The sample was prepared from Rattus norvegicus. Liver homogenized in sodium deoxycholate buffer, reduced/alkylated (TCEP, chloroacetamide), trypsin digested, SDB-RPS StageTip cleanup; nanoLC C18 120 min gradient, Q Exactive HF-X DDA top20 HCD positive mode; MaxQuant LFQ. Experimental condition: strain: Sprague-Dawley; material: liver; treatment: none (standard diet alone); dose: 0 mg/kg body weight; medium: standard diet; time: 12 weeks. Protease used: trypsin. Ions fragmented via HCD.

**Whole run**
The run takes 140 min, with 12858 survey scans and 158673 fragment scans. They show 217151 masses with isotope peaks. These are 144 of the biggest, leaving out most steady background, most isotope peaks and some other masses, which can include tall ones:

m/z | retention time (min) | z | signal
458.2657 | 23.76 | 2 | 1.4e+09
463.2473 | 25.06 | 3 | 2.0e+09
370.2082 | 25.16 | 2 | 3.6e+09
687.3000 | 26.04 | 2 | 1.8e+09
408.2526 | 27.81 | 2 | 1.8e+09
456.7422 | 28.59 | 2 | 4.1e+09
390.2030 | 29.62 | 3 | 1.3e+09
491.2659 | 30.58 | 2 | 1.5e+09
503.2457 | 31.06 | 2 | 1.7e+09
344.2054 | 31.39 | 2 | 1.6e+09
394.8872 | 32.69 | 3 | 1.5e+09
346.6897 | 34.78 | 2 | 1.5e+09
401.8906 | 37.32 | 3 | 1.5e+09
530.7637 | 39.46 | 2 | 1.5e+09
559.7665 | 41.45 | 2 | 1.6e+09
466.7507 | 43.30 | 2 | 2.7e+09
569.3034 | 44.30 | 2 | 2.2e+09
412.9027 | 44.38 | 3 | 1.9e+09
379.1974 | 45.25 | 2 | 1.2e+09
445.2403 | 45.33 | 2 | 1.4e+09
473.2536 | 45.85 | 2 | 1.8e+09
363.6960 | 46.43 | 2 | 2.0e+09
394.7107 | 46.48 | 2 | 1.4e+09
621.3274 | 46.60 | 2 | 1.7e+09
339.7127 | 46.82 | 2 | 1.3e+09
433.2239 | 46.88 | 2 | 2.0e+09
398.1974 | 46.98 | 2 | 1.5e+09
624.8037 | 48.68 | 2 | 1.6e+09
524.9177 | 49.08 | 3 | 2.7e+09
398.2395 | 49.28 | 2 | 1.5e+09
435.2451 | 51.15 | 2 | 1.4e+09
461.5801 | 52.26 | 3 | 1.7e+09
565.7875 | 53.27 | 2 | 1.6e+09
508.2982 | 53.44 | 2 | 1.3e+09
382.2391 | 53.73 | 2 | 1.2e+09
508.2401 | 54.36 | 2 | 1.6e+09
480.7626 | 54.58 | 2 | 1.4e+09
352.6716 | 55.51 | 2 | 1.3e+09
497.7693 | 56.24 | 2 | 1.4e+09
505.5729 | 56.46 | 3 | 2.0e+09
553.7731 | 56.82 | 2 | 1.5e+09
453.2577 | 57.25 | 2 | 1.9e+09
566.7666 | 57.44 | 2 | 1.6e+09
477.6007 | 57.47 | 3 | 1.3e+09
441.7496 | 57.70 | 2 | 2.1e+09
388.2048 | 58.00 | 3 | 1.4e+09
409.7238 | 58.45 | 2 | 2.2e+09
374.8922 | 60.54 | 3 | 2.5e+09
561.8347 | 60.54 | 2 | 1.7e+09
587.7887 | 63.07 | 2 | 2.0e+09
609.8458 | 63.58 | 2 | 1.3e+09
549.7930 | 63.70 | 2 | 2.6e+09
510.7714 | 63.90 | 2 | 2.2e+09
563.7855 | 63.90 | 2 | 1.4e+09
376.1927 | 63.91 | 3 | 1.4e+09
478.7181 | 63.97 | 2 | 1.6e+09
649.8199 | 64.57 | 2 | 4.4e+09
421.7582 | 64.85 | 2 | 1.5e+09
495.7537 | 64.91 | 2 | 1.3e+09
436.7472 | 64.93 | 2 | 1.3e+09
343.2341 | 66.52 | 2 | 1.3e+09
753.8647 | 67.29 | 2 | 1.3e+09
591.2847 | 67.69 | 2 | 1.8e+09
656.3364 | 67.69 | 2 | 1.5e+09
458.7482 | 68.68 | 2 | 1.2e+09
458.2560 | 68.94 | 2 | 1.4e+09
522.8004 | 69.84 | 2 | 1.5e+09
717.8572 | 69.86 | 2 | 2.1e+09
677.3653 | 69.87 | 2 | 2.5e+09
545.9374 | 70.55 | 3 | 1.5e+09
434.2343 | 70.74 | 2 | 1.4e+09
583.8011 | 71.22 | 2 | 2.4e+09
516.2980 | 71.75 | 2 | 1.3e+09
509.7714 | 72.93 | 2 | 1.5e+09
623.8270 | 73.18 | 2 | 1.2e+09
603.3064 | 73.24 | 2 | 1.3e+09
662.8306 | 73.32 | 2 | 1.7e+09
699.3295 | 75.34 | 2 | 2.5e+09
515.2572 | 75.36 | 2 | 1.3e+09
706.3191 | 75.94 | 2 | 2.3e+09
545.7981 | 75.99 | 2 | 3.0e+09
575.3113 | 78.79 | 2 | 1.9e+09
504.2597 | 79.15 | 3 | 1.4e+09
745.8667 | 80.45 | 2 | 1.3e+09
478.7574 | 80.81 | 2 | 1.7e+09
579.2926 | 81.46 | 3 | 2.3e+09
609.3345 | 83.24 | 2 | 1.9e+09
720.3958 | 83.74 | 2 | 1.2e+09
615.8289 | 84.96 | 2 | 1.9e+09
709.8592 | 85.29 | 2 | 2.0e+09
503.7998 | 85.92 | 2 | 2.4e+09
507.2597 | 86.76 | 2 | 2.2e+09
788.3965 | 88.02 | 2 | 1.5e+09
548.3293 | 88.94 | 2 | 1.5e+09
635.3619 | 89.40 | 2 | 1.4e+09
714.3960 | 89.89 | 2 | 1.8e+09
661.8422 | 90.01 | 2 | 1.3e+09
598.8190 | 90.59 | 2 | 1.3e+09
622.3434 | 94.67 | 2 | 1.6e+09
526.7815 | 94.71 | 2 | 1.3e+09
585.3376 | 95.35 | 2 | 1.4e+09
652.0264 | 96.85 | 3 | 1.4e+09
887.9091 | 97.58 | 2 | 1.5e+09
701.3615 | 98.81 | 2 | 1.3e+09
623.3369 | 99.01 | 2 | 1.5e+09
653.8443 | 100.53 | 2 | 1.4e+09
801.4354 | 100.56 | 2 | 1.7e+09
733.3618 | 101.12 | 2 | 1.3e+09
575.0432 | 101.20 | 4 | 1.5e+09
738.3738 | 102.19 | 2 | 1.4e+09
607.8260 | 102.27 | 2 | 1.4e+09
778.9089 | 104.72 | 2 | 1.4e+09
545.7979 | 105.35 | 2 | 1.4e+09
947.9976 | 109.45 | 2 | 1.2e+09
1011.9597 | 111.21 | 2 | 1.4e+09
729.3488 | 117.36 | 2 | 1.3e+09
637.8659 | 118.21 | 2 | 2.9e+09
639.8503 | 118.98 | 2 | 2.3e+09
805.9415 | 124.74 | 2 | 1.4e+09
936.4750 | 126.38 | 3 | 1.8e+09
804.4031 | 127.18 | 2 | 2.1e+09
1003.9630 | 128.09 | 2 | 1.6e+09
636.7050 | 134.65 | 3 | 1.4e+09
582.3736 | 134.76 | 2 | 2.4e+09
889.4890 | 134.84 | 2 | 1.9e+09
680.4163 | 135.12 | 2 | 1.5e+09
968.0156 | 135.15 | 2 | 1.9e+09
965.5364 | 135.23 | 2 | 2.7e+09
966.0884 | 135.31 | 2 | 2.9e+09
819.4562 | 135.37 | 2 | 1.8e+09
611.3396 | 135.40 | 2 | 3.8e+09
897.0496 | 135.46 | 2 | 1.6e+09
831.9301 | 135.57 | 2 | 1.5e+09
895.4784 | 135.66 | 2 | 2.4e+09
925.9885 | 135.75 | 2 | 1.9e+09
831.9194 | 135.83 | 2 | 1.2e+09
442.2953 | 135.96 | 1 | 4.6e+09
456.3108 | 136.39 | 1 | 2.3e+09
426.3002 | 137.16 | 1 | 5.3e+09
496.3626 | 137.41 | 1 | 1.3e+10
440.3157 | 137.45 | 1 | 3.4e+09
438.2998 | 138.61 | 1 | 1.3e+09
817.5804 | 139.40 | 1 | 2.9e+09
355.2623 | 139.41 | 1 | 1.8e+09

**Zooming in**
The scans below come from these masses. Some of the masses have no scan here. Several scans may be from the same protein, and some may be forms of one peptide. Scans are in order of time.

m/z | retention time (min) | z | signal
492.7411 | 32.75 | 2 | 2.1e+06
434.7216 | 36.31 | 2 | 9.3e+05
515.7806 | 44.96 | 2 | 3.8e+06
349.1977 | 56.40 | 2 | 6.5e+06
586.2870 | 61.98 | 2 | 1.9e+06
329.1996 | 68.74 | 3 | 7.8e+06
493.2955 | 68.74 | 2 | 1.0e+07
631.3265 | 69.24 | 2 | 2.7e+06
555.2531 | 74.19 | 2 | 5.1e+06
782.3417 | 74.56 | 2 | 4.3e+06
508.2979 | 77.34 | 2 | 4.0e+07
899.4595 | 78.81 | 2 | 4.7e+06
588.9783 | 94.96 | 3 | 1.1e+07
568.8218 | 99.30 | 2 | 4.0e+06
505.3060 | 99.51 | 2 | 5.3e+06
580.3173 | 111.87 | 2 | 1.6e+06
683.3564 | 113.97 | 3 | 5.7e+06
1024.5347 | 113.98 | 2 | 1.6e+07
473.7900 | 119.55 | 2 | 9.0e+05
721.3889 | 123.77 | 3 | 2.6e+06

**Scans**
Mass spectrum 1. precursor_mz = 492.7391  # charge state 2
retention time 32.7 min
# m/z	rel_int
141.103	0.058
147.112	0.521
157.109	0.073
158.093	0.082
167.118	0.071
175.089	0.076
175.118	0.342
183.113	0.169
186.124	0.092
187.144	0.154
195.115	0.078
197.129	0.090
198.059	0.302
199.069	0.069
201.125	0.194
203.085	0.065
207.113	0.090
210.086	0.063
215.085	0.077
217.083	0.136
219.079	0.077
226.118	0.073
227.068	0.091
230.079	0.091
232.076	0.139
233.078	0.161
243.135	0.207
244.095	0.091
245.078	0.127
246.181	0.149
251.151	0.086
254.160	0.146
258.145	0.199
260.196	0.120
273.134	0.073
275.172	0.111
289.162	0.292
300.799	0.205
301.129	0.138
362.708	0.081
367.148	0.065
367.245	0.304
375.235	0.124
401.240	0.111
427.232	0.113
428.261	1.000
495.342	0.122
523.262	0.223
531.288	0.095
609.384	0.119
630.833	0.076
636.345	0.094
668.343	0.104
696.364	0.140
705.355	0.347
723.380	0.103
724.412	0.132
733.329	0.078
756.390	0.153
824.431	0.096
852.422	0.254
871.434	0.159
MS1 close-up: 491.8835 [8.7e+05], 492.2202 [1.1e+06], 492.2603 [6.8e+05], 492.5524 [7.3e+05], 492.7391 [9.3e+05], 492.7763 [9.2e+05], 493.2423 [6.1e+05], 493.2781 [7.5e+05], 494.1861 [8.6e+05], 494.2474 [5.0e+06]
Sequences that fit:
- RPPGDISEN	90%
Assigned peaks: 244.095 -> y2-H2O, 245.078 -> y2-NH3, 254.160 -> b2, 523.262 -> b5, 636.345 -> b6, 723.380 -> b7, 824.431 -> a8, 852.422 -> b8

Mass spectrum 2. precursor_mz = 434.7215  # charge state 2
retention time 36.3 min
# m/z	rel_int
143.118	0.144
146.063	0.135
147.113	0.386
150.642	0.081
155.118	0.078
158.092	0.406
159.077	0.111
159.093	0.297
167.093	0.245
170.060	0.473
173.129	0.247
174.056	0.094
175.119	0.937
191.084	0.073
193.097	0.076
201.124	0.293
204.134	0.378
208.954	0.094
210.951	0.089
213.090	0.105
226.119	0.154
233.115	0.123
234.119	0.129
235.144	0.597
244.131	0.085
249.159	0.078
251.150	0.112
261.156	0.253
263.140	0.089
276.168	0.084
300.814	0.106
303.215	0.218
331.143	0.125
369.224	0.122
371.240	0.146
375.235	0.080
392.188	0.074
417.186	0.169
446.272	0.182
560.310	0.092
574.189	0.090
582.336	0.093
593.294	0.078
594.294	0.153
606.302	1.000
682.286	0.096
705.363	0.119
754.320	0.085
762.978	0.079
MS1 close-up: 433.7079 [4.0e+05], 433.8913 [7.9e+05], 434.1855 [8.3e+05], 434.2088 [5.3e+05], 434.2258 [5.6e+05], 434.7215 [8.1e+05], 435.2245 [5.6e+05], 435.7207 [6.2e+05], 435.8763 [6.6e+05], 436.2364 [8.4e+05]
Sequences that fit:
- YVC[Carbamidomethyl]AVTR	99%
Assigned peaks: 158.092 -> y1-NH3, 175.119 -> y1, 235.144 -> a2, 263.140 -> b2, 276.168 -> y2, 331.143 -> internal VC[Carbamidomethyl]A, 375.235 -> y3, 446.272 -> y4, 606.302 -> y5, 705.363 -> y6

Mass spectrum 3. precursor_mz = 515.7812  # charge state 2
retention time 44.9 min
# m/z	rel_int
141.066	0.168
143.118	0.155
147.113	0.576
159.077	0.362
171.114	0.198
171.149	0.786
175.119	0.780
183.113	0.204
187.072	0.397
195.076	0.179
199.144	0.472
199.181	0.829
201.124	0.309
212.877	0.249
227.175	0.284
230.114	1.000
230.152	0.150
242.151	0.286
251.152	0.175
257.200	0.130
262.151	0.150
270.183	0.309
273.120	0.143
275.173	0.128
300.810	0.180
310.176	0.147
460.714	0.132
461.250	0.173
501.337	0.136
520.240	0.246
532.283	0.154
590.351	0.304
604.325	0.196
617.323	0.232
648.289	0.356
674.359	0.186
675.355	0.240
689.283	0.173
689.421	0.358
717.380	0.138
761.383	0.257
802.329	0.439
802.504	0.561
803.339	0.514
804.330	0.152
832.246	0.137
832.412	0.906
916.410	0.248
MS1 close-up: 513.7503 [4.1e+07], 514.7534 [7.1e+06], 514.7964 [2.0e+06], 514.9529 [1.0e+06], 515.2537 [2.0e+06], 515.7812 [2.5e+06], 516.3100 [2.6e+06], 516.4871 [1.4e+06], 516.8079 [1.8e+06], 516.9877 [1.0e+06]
Sequences that fit:
- VVALQEESR	99%
Assigned peaks: 171.149 -> a2, 175.119 -> y1, 199.144 -> b2, 262.151 -> y2, 270.183 -> b3, 520.240 -> y4, 648.289 -> y5, 761.383 -> y6, 832.412 -> y7

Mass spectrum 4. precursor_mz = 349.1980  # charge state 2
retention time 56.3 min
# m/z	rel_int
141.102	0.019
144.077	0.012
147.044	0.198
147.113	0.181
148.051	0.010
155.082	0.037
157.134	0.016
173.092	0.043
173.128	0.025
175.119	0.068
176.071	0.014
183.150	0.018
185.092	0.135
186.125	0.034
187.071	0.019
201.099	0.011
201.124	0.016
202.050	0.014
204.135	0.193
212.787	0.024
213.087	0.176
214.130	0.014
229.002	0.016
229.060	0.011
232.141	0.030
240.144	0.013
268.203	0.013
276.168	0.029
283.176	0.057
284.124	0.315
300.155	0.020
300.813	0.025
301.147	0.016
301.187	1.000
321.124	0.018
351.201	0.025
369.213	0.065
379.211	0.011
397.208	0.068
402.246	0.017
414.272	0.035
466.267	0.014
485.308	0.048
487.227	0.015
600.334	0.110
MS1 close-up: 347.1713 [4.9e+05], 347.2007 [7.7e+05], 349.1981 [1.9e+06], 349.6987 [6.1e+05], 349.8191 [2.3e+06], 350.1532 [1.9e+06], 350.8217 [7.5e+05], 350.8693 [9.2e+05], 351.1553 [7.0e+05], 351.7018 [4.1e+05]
Sequences that fit:
- DPAIPGK	50%
- DPAPIGK	15%
Two adjacent residues could be the other way round.
Assigned peaks under the best match: 147.113 -> y1, 155.082 -> internal PG, 185.092 -> a2, 186.125 -> y2-H2O, 204.135 -> y2, 213.087 -> b2, 283.176 -> y3-H2O, 284.124 -> b3, 301.187 -> y3, 369.213 -> a4, 397.208 -> b4, 414.272 -> y4, 485.308 -> y5

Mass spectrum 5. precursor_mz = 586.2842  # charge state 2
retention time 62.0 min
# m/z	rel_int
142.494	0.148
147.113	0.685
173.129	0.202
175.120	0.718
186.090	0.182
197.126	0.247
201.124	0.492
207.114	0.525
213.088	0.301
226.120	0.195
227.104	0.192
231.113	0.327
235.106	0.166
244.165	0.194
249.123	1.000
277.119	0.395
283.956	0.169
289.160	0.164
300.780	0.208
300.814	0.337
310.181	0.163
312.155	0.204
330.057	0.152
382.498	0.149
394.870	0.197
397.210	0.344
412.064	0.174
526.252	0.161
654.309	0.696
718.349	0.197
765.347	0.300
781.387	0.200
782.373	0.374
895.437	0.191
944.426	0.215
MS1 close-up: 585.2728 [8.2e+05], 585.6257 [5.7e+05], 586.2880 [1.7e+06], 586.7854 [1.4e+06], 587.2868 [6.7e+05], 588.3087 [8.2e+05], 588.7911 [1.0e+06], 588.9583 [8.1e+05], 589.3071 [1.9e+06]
Sequences that fit:
- EFIQGAESYK	99%
Assigned peaks: 147.113 -> y1, 249.123 -> a2, 277.119 -> b2, 310.181 -> y2, 397.210 -> y3, 526.252 -> y4, 654.309 -> y6, 765.347 -> y7-NH3, 782.373 -> y7

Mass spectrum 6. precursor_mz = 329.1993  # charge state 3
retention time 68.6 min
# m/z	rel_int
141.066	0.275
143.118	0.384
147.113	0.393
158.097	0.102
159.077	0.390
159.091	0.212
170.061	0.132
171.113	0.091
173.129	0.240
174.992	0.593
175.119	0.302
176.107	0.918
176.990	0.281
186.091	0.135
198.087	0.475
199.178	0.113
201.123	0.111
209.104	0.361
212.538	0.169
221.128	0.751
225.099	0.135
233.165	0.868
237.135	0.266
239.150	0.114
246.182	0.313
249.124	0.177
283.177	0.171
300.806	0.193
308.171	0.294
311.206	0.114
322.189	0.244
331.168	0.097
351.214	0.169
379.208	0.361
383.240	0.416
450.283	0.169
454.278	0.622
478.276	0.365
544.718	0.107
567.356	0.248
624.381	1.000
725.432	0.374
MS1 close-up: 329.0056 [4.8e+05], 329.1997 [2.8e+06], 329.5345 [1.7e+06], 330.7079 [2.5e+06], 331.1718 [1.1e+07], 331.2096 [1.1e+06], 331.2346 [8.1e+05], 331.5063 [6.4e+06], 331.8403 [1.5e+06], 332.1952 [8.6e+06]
Sequences that fit:
- LFTGLAHVK	99%
Assigned peaks: 147.113 -> y1, 233.165 -> a2, 246.182 -> y2, 308.171 -> internal AHV, 322.189 -> internal LAH, 379.208 -> internal GLAH, 383.240 -> y3, 454.278 -> y4, 567.356 -> y5, 624.381 -> y6, 725.432 -> y7

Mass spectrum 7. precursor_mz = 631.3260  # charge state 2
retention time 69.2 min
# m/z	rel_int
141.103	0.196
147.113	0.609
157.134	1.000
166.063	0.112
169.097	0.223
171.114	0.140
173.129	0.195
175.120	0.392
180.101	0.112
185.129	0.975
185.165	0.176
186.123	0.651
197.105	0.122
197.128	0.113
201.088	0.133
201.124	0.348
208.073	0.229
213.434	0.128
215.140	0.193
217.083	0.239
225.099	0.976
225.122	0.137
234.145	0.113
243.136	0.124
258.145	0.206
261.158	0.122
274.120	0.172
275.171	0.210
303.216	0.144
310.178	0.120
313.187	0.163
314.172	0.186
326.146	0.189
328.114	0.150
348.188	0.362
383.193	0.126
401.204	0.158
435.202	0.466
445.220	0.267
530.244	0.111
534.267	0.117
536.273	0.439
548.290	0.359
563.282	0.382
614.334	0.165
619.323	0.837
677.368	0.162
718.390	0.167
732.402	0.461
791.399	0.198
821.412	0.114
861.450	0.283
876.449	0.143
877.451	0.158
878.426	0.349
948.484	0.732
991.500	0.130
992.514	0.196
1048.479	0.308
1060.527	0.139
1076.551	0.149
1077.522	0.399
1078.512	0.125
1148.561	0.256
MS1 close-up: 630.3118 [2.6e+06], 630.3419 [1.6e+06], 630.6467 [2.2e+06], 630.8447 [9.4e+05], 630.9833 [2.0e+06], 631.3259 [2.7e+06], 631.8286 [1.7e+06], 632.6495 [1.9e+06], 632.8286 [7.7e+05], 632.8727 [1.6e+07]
Sequences that fit:
- LAESEIALC[Carbamidomethyl]QK	99%
Assigned peaks: 147.113 -> y1, 157.134 -> a2, 185.129 -> b2, 201.088 -> internal AE, 215.140 -> internal EI-CO, 217.083 -> internal ES, 225.122 -> internal EI-H2O, 243.136 -> internal EI, 258.145 -> y2-NH3, 274.120 -> internal LC[Carbamidomethyl], 275.171 -> y2, 314.172 -> b3, 383.193 -> b4-H2O, 401.204 -> b4, 435.202 -> y3, 530.244 -> b5, 548.290 -> y4, 619.323 -> y5, 732.402 -> y6, 861.450 -> y7, 948.484 -> y8, 1077.522 -> y9, 1148.561 -> y10
Looks chimeric with: SHTSLKDELSDISQGGSK (3+, m/z 630.31): 225.099 -> b2, 234.145 -> y2, 326.146 -> b3, 348.188 -> y4, 563.282 -> y6, 878.426 -> y9, 991.500 -> y10

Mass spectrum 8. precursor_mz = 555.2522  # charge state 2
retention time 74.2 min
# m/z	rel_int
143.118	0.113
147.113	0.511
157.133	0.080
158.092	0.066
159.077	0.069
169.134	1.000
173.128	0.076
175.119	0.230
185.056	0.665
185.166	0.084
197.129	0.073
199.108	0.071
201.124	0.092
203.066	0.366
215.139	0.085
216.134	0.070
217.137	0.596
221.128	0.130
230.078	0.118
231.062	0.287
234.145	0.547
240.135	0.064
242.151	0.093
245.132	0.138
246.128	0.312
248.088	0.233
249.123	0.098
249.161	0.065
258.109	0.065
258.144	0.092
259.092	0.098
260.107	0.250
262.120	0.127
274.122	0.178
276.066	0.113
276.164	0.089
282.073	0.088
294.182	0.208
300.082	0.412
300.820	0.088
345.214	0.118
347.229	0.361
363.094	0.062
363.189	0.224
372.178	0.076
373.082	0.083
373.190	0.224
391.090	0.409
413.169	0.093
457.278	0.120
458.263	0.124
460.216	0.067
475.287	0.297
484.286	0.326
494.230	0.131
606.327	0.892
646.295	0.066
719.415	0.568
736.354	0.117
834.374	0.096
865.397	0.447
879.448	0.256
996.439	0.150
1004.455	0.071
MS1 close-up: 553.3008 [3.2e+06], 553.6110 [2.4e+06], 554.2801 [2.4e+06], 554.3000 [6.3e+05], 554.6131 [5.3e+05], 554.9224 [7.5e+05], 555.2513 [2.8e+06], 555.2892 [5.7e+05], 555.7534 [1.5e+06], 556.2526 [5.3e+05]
Sequences that fit:
- DDC[Carbamidomethyl]LMQLSK	99%
Assigned peaks: 147.113 -> y1, 203.066 -> a2, 216.134 -> y2-H2O, 231.062 -> b2, 234.145 -> y2, 347.229 -> y3, 363.094 -> a3, 373.082 -> b3-H2O, 373.190 -> internal LMQ, 391.090 -> b3, 457.278 -> y4-H2O, 458.263 -> y4-NH3, 475.287 -> y4, 606.327 -> y5, 719.415 -> y6, 879.448 -> y7
Looks chimeric with: LMEEIMSEK (2+, m/z 555.27): 245.132 -> b2, 363.189 -> y3, 494.230 -> y4, 736.354 -> y6, 834.374 -> b7, 865.397 -> y7, 996.439 -> y8

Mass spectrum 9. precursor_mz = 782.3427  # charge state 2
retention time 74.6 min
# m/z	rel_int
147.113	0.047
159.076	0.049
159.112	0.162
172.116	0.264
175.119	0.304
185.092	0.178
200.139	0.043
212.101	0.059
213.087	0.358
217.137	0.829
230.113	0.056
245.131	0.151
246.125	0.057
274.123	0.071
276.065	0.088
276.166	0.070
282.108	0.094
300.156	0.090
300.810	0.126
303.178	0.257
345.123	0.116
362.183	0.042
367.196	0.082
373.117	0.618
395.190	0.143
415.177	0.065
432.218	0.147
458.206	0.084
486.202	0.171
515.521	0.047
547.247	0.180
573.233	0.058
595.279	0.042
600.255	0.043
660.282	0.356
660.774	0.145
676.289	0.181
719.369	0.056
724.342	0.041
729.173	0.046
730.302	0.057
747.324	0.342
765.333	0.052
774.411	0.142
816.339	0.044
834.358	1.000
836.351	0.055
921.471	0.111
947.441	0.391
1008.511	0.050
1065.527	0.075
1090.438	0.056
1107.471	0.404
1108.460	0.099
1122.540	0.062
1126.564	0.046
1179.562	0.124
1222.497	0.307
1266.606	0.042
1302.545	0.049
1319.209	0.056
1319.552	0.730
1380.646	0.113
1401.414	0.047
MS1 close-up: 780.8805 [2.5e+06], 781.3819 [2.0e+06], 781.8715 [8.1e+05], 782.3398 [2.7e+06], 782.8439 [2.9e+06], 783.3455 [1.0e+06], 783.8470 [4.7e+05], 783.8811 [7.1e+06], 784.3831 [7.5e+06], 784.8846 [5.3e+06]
Sequences that fit:
- MLPDC[Carbamidomethyl]LSAEDEQR	99%
Assigned peaks: 159.076 -> internal SA, 175.119 -> y1, 185.092 -> internal PD-CO, 213.087 -> internal PD, 217.137 -> a2, 245.131 -> b2, 246.125 -> internal C[Carbamidomethyl]L-CO, 274.123 -> internal C[Carbamidomethyl]L, 276.065 -> internal DC[Carbamidomethyl], 303.178 -> y2, 373.117 -> internal PDC[Carbamidomethyl], 432.218 -> y3, 486.202 -> internal LPDC[Carbamidomethyl], 547.247 -> y4, 573.233 -> internal PDC[Carbamidomethyl]LS, 660.282 -> y11^2, 676.289 -> y5, 730.302 -> y6-NH3, 747.324 -> y6, 816.339 -> y7-H2O, 834.358 -> y7, 947.441 -> y8, 1090.438 -> y9-NH3, 1107.471 -> y9, 1222.497 -> y10, 1319.552 -> y11

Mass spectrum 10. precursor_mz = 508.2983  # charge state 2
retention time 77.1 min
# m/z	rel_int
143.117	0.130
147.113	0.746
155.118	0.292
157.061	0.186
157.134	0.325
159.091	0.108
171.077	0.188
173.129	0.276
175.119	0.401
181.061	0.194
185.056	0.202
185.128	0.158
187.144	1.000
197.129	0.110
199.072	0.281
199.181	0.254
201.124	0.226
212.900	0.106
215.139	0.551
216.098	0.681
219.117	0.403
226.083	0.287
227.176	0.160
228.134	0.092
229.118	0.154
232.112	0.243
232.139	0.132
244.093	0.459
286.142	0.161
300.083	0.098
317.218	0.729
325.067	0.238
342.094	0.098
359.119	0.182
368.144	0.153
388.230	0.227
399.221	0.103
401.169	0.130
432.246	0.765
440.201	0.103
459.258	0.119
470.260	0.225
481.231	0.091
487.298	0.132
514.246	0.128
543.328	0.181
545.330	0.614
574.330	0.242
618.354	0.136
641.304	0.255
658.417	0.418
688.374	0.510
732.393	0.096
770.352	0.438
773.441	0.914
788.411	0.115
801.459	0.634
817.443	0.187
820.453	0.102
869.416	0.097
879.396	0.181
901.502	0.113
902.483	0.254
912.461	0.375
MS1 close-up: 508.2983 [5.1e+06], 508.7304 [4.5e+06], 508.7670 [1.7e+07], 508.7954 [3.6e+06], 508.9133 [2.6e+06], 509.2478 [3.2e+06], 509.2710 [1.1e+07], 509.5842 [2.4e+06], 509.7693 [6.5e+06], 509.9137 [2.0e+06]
Sequences that fit:
- TLLNSVGVGR	99%
Assigned peaks: 175.119 -> y1, 187.144 -> a2, 197.129 -> b2-H2O, 215.139 -> b2, 232.139 -> y2, 388.230 -> y4, 487.298 -> y5, 574.330 -> y6, 688.374 -> y7, 801.459 -> y8

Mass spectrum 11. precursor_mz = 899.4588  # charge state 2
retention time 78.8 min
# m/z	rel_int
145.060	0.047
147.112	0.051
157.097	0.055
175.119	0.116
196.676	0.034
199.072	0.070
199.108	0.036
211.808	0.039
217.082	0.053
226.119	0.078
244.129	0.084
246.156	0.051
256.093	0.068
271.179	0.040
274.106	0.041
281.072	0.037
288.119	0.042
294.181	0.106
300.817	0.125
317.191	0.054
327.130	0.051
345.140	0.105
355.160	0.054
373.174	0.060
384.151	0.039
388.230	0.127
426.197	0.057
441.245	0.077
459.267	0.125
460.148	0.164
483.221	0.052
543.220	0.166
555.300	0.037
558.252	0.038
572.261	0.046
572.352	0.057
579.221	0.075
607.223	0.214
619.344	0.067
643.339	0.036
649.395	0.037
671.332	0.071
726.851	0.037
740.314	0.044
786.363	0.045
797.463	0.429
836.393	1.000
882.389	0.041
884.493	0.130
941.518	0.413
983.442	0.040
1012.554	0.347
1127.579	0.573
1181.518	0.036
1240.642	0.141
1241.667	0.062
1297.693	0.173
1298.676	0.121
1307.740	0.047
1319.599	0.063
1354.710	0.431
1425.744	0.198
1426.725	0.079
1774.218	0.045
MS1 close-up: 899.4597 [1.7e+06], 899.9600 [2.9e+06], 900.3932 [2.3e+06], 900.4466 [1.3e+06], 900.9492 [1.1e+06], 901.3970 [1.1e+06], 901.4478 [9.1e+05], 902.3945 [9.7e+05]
Sequences that fit:
- VGSEAGGLDAGSPQLAAAAR	99%
Assigned peaks: 145.060 -> internal GS, 157.097 -> b2, 175.119 -> y1, 199.072 -> internal SE-H2O, 217.082 -> internal SE, 226.119 -> b3-H2O, 244.129 -> b3, 246.156 -> y2, 256.093 -> internal GSE-H2O, 274.106 -> internal GSE, 288.119 -> internal SEA, 317.191 -> y3, 345.140 -> internal GSEA, 355.160 -> b4-H2O, 373.174 -> b4, 388.230 -> y4, 426.197 -> b5-H2O, 459.267 -> y5, 483.221 -> b6-H2O, 558.252 -> b7, 572.352 -> y6, 643.339 -> a8, 671.332 -> b8, 786.363 -> b9, 797.463 -> y8, 884.493 -> y9, 941.518 -> y10, 983.442 -> b12-H2O, 1012.554 -> y11, 1127.579 -> y12, 1297.693 -> y14, 1354.710 -> y15, 1425.744 -> y16

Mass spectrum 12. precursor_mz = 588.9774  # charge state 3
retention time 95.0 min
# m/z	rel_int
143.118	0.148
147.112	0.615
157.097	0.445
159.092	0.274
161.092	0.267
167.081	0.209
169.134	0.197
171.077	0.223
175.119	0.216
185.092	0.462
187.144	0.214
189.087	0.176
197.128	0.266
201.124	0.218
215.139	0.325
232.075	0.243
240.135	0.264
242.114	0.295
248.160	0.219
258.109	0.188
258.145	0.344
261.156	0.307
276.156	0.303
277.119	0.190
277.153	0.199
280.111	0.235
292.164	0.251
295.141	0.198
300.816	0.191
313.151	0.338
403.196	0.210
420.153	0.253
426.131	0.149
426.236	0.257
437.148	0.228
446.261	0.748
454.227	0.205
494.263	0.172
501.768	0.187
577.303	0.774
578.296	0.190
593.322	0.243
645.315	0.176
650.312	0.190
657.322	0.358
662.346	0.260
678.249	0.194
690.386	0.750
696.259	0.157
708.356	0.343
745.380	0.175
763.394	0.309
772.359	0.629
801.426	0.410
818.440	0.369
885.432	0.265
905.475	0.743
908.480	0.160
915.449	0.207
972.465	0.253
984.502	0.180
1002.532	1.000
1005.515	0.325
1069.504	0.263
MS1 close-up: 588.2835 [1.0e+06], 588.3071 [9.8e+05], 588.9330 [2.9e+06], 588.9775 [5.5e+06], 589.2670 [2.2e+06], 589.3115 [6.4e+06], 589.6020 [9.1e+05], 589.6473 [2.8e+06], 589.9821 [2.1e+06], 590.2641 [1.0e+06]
Sequences that fit:
- YKEQLTPSQLMGLEK	99%
Assigned peaks: 147.112 -> y1, 157.097 -> internal PS-CO, 167.081 -> internal PS-H2O, 185.092 -> internal PS, 187.144 -> internal LT-CO, 197.128 -> internal LT-H2O, 215.139 -> internal LT, 258.109 -> internal EQ, 258.145 -> y2-H2O, 276.156 -> y2, 292.164 -> b2, 295.141 -> internal PSQ-H2O, 313.151 -> internal PSQ, 403.196 -> b3-H2O, 426.236 -> internal PSQL, 446.261 -> y4, 501.768 -> y9^2, 577.303 -> y5, 645.315 -> b5-NH3, 662.346 -> b5, 690.386 -> y6, 745.380 -> b13^2, 763.394 -> b6, 801.426 -> y14^2, 818.440 -> y7, 905.475 -> y8, 984.502 -> y9-H2O, 1002.532 -> y9
Looks chimeric with: TSAC[Carbamidomethyl]FEPSLDYM[Oxidation]VTK (3+, m/z 588.93): 189.087 -> b2, 248.160 -> y2, 420.153 -> b4, 494.263 -> y4, 657.322 -> y5, 696.259 -> b6, 885.432 -> y7, 972.465 -> y8

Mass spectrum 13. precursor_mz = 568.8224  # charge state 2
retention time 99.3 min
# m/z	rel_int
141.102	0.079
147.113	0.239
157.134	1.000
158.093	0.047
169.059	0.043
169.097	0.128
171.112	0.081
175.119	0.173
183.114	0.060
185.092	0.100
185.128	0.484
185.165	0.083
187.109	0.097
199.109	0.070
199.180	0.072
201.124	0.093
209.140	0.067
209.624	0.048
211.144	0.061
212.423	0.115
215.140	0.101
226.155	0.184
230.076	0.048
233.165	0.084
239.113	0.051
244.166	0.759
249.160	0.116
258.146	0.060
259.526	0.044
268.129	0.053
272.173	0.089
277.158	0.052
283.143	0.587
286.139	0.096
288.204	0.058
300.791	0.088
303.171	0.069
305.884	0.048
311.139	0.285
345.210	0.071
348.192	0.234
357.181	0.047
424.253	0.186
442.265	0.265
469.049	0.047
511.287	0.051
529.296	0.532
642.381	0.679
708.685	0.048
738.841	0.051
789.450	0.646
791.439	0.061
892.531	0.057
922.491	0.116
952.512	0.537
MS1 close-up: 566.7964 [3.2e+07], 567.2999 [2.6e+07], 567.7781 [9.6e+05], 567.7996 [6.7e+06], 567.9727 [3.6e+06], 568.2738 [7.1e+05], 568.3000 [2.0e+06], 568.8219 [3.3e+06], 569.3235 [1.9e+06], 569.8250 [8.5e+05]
Sequences that fit:
- ALYFISPTPK	99%
Assigned peaks: 147.113 -> y1, 157.134 -> a2, 171.112 -> internal PT-CO, 183.114 -> internal IS-H2O, 185.092 -> internal SP, 185.128 -> b2, 199.109 -> internal PT, 201.124 -> internal IS, 226.155 -> y2-H2O, 244.166 -> y2, 268.129 -> internal SPT-H2O, 283.143 -> internal YF-CO, 286.139 -> internal SPT, 311.139 -> internal YF, 345.210 -> y3, 348.192 -> b3, 424.253 -> y4-H2O, 442.265 -> y4, 511.287 -> y5-H2O, 529.296 -> y5, 642.381 -> y6, 789.450 -> y7, 952.512 -> y8

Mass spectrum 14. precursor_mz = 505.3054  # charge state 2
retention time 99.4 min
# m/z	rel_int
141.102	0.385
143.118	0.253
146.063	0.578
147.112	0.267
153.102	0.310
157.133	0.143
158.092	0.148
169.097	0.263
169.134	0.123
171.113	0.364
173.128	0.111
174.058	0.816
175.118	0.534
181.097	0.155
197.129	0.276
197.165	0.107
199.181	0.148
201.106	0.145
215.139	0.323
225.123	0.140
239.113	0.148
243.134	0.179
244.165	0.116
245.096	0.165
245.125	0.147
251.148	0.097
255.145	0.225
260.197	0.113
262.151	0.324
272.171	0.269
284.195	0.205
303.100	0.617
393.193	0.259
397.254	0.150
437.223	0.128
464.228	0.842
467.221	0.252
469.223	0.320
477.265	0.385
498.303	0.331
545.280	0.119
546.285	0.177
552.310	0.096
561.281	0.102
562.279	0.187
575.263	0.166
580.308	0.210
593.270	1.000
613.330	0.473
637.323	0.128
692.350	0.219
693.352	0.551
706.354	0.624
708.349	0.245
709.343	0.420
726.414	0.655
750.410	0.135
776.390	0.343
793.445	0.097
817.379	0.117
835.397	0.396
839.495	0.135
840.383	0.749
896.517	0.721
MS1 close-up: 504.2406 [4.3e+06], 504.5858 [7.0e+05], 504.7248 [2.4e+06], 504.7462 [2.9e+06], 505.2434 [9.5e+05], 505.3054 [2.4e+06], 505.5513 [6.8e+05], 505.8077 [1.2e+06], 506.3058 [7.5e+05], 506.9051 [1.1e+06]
Sequences that fit: unidentified

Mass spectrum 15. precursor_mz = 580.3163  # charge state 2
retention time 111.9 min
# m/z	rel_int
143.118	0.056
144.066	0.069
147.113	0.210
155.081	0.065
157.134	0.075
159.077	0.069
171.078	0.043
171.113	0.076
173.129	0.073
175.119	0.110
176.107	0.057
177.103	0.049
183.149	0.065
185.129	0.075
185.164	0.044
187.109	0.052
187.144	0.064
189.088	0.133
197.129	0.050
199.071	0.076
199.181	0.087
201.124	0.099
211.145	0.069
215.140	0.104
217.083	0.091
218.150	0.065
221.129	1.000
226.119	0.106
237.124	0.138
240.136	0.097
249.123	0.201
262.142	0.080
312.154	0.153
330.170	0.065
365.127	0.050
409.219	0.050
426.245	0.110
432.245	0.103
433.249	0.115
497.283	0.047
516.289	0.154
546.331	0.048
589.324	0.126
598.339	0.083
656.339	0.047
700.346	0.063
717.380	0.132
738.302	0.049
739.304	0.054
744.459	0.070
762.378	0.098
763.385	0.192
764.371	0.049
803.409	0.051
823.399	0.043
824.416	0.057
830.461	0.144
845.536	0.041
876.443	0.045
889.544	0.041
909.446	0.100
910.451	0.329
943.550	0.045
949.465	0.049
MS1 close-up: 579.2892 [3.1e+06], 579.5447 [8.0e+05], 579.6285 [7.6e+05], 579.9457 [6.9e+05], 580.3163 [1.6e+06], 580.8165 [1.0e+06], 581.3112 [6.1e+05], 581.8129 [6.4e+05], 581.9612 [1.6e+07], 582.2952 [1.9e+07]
Sequences that fit:
- DTLLQELEAK	99%
Assigned peaks: 147.113 -> y1, 189.088 -> a2, 199.071 -> b2-H2O, 201.124 -> y2-NH3, 217.083 -> b2, 218.150 -> y2, 312.154 -> b3-H2O, 330.170 -> b3, 589.324 -> y5, 700.346 -> b6, 717.380 -> y6, 830.461 -> y7, 943.550 -> y8

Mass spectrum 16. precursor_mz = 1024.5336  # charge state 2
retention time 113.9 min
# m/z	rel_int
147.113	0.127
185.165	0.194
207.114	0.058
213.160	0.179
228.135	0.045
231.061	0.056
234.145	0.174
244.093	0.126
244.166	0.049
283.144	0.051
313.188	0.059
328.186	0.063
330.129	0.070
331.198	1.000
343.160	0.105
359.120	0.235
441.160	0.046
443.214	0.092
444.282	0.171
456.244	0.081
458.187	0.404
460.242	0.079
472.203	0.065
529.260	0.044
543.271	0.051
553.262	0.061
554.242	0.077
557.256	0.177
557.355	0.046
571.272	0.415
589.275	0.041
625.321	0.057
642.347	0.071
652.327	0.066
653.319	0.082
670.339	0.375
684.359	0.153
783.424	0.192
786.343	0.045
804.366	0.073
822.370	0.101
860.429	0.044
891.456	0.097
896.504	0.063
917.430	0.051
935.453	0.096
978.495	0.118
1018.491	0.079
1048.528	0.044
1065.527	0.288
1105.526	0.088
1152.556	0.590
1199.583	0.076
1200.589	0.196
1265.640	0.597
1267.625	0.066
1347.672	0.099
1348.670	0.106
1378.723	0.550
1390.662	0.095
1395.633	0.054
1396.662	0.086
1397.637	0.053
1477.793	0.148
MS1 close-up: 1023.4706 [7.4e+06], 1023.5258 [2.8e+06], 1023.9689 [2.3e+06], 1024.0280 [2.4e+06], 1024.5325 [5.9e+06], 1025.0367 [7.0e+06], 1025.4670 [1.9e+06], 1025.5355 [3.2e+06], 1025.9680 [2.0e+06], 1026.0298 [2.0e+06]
Sequences that fit:
- IVDDQVILSSSSSC[Carbamidomethyl]LLPSK	99%
Assigned peaks: 147.113 -> y1, 185.165 -> a2, 213.160 -> b2, 228.135 -> internal QV, 231.061 -> internal DD, 234.145 -> y2, 244.093 -> internal DQ, 313.188 -> y3-H2O, 328.186 -> b3, 330.129 -> internal VDD, 331.198 -> y3, 343.160 -> internal DQV, 359.120 -> internal DDQ, 443.214 -> b4, 444.282 -> y4, 456.244 -> internal DQVI, 458.187 -> internal VDDQ, 553.262 -> b5-H2O, 554.242 -> b5-NH3, 571.272 -> b5, 642.347 -> a6, 652.327 -> b6-H2O, 653.319 -> b6-NH3, 670.339 -> b6, 783.424 -> b7, 891.456 -> y8, 896.504 -> b8, 978.495 -> y9, 1065.527 -> y10, 1152.556 -> y11, 1265.640 -> y12, 1378.723 -> y13, 1477.793 -> y14

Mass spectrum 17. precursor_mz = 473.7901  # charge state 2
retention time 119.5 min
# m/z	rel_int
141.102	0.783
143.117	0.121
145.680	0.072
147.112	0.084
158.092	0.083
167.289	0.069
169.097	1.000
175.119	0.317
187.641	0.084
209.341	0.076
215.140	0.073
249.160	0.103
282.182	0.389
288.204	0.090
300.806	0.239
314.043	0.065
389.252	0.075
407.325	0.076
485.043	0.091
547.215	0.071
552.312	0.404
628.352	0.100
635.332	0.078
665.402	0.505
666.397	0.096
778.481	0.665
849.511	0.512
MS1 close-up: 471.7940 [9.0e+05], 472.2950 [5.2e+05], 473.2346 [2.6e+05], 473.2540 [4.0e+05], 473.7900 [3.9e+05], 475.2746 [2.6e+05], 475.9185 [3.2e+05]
Sequences that fit:
- PALLYTLR	99%
Assigned peaks: 141.102 -> a2, 158.092 -> y1-NH3, 169.097 -> b2, 175.119 -> y1, 215.140 -> internal TL, 282.182 -> b3, 288.204 -> y2, 389.252 -> y3, 552.312 -> y4, 665.402 -> y5, 778.481 -> y6, 849.511 -> y7

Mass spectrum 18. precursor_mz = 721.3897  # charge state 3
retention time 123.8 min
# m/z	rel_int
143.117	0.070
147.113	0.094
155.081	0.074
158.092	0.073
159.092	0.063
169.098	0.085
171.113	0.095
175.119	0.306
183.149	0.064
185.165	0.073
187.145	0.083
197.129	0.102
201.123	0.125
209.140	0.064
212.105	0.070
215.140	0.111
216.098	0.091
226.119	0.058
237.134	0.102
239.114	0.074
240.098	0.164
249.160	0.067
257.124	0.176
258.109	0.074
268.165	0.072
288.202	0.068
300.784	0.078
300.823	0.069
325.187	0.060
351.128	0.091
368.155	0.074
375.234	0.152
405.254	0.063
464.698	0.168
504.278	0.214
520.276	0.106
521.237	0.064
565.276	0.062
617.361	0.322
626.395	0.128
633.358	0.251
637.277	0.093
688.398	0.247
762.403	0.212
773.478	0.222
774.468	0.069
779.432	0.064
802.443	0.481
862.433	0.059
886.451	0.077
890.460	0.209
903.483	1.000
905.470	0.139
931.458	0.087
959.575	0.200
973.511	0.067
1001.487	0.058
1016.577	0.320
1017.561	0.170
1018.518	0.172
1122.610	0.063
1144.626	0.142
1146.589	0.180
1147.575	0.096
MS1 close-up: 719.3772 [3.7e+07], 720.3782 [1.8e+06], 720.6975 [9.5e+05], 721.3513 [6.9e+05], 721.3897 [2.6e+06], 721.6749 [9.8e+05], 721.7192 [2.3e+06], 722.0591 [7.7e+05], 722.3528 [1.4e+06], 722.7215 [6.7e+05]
Sequences that fit:
- KLYDIEQQQITNALESIR	99%
Assigned peaks: 158.092 -> y1-NH3, 175.119 -> y1, 187.145 -> internal IT-CO, 197.129 -> internal IT-H2O, 201.123 -> internal SI, 215.140 -> internal IT, 216.098 -> internal TN, 240.098 -> internal EQ-H2O, 257.124 -> internal QQ, 258.109 -> internal EQ, 288.202 -> y2, 375.234 -> y3, 405.254 -> b3, 504.278 -> y4, 520.276 -> b4, 565.276 -> b9-NH3^2, 617.361 -> y5, 633.358 -> b5, 688.398 -> y6, 762.403 -> b6, 802.443 -> y7, 886.451 -> y8-NH3, 890.460 -> b7, 903.483 -> y8, 1001.487 -> b8-NH3, 1016.577 -> y9, 1018.518 -> b8, 1144.626 -> y10, 1146.589 -> b9

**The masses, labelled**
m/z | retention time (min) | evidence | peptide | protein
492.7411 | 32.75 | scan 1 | RPPGDISEN | Tfam
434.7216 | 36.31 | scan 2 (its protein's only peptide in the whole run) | YVC[Carbamidomethyl]AVTR | Nosip (rests on one peptide)
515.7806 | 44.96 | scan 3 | VVALQEESR | Gcc2
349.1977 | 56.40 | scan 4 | DPAIPGK (uncertain) | -
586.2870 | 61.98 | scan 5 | EFIQGAESYK | Gcc2
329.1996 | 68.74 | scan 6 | LFTGLAHVK | Cryl1
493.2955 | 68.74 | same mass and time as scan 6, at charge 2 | LFTGLAHVK | Cryl1
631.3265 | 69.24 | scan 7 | LAESEIALC[Carbamidomethyl]QK | Mtrf1l
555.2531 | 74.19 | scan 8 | DDC[Carbamidomethyl]LMQLSK | Cryl1
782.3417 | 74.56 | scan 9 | MLPDC[Carbamidomethyl]LSAEDEQR | Nudt8
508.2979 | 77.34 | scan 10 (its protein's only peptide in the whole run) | TLLNSVGVGR | Slc39a14 (rests on one peptide)
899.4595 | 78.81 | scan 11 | VGSEAGGLDAGSPQLAAAAR | Mtrf1l
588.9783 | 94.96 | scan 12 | YKEQLTPSQLMGLEK | Tfam
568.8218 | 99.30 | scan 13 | ALYFISPTPK | Stxbp3
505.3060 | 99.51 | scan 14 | no label | -
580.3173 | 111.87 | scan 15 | DTLLQELEAK | Gcc2
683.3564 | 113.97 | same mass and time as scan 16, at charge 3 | IVDDQVILSSSSSC[Carbamidomethyl]LLPSK | Cryl1
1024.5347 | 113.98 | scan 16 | IVDDQVILSSSSSC[Carbamidomethyl]LLPSK | Cryl1
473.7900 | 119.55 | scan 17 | PALLYTLR | Nudt8
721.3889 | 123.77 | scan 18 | KLYDIEQQQITNALESIR | Cryl1

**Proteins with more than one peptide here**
- Scans 1 and 12: 2 peptides of Transcription factor A, mitochondrial (Tfam, Q91ZW1). These scans cover residues 116-130 and 236-244 of its 244 residues.
- Scans 3, 5 and 15: 3 peptides of GRIP and coiled-coil domain-containing protein 2 (Gcc2, D3ZZL9). These scans cover residues 573-582, 1002-1011 and 1290-1298 of its 1679 residues.
- Scans 6, 8, 16 and 18: 4 peptides of Lambda-crystallin homolog (Cryl1, Q811X6). These scans cover residues 33-50, 112-139 and 303-311 of its 319 residues.
- Scans 7 and 11: 2 peptides of Peptide chain release factor 1-like, mitochondrial (Mtrf1l, Q4V7E5). These scans cover residues 43-62 and 88-98 of its 373 residues.
- Scans 9 and 17: 2 peptides of Nudix hydrolase 8 (Nudt8, A0ABK0LSJ3). These scans cover residues 1-13 and 45-52 of its 240 residues.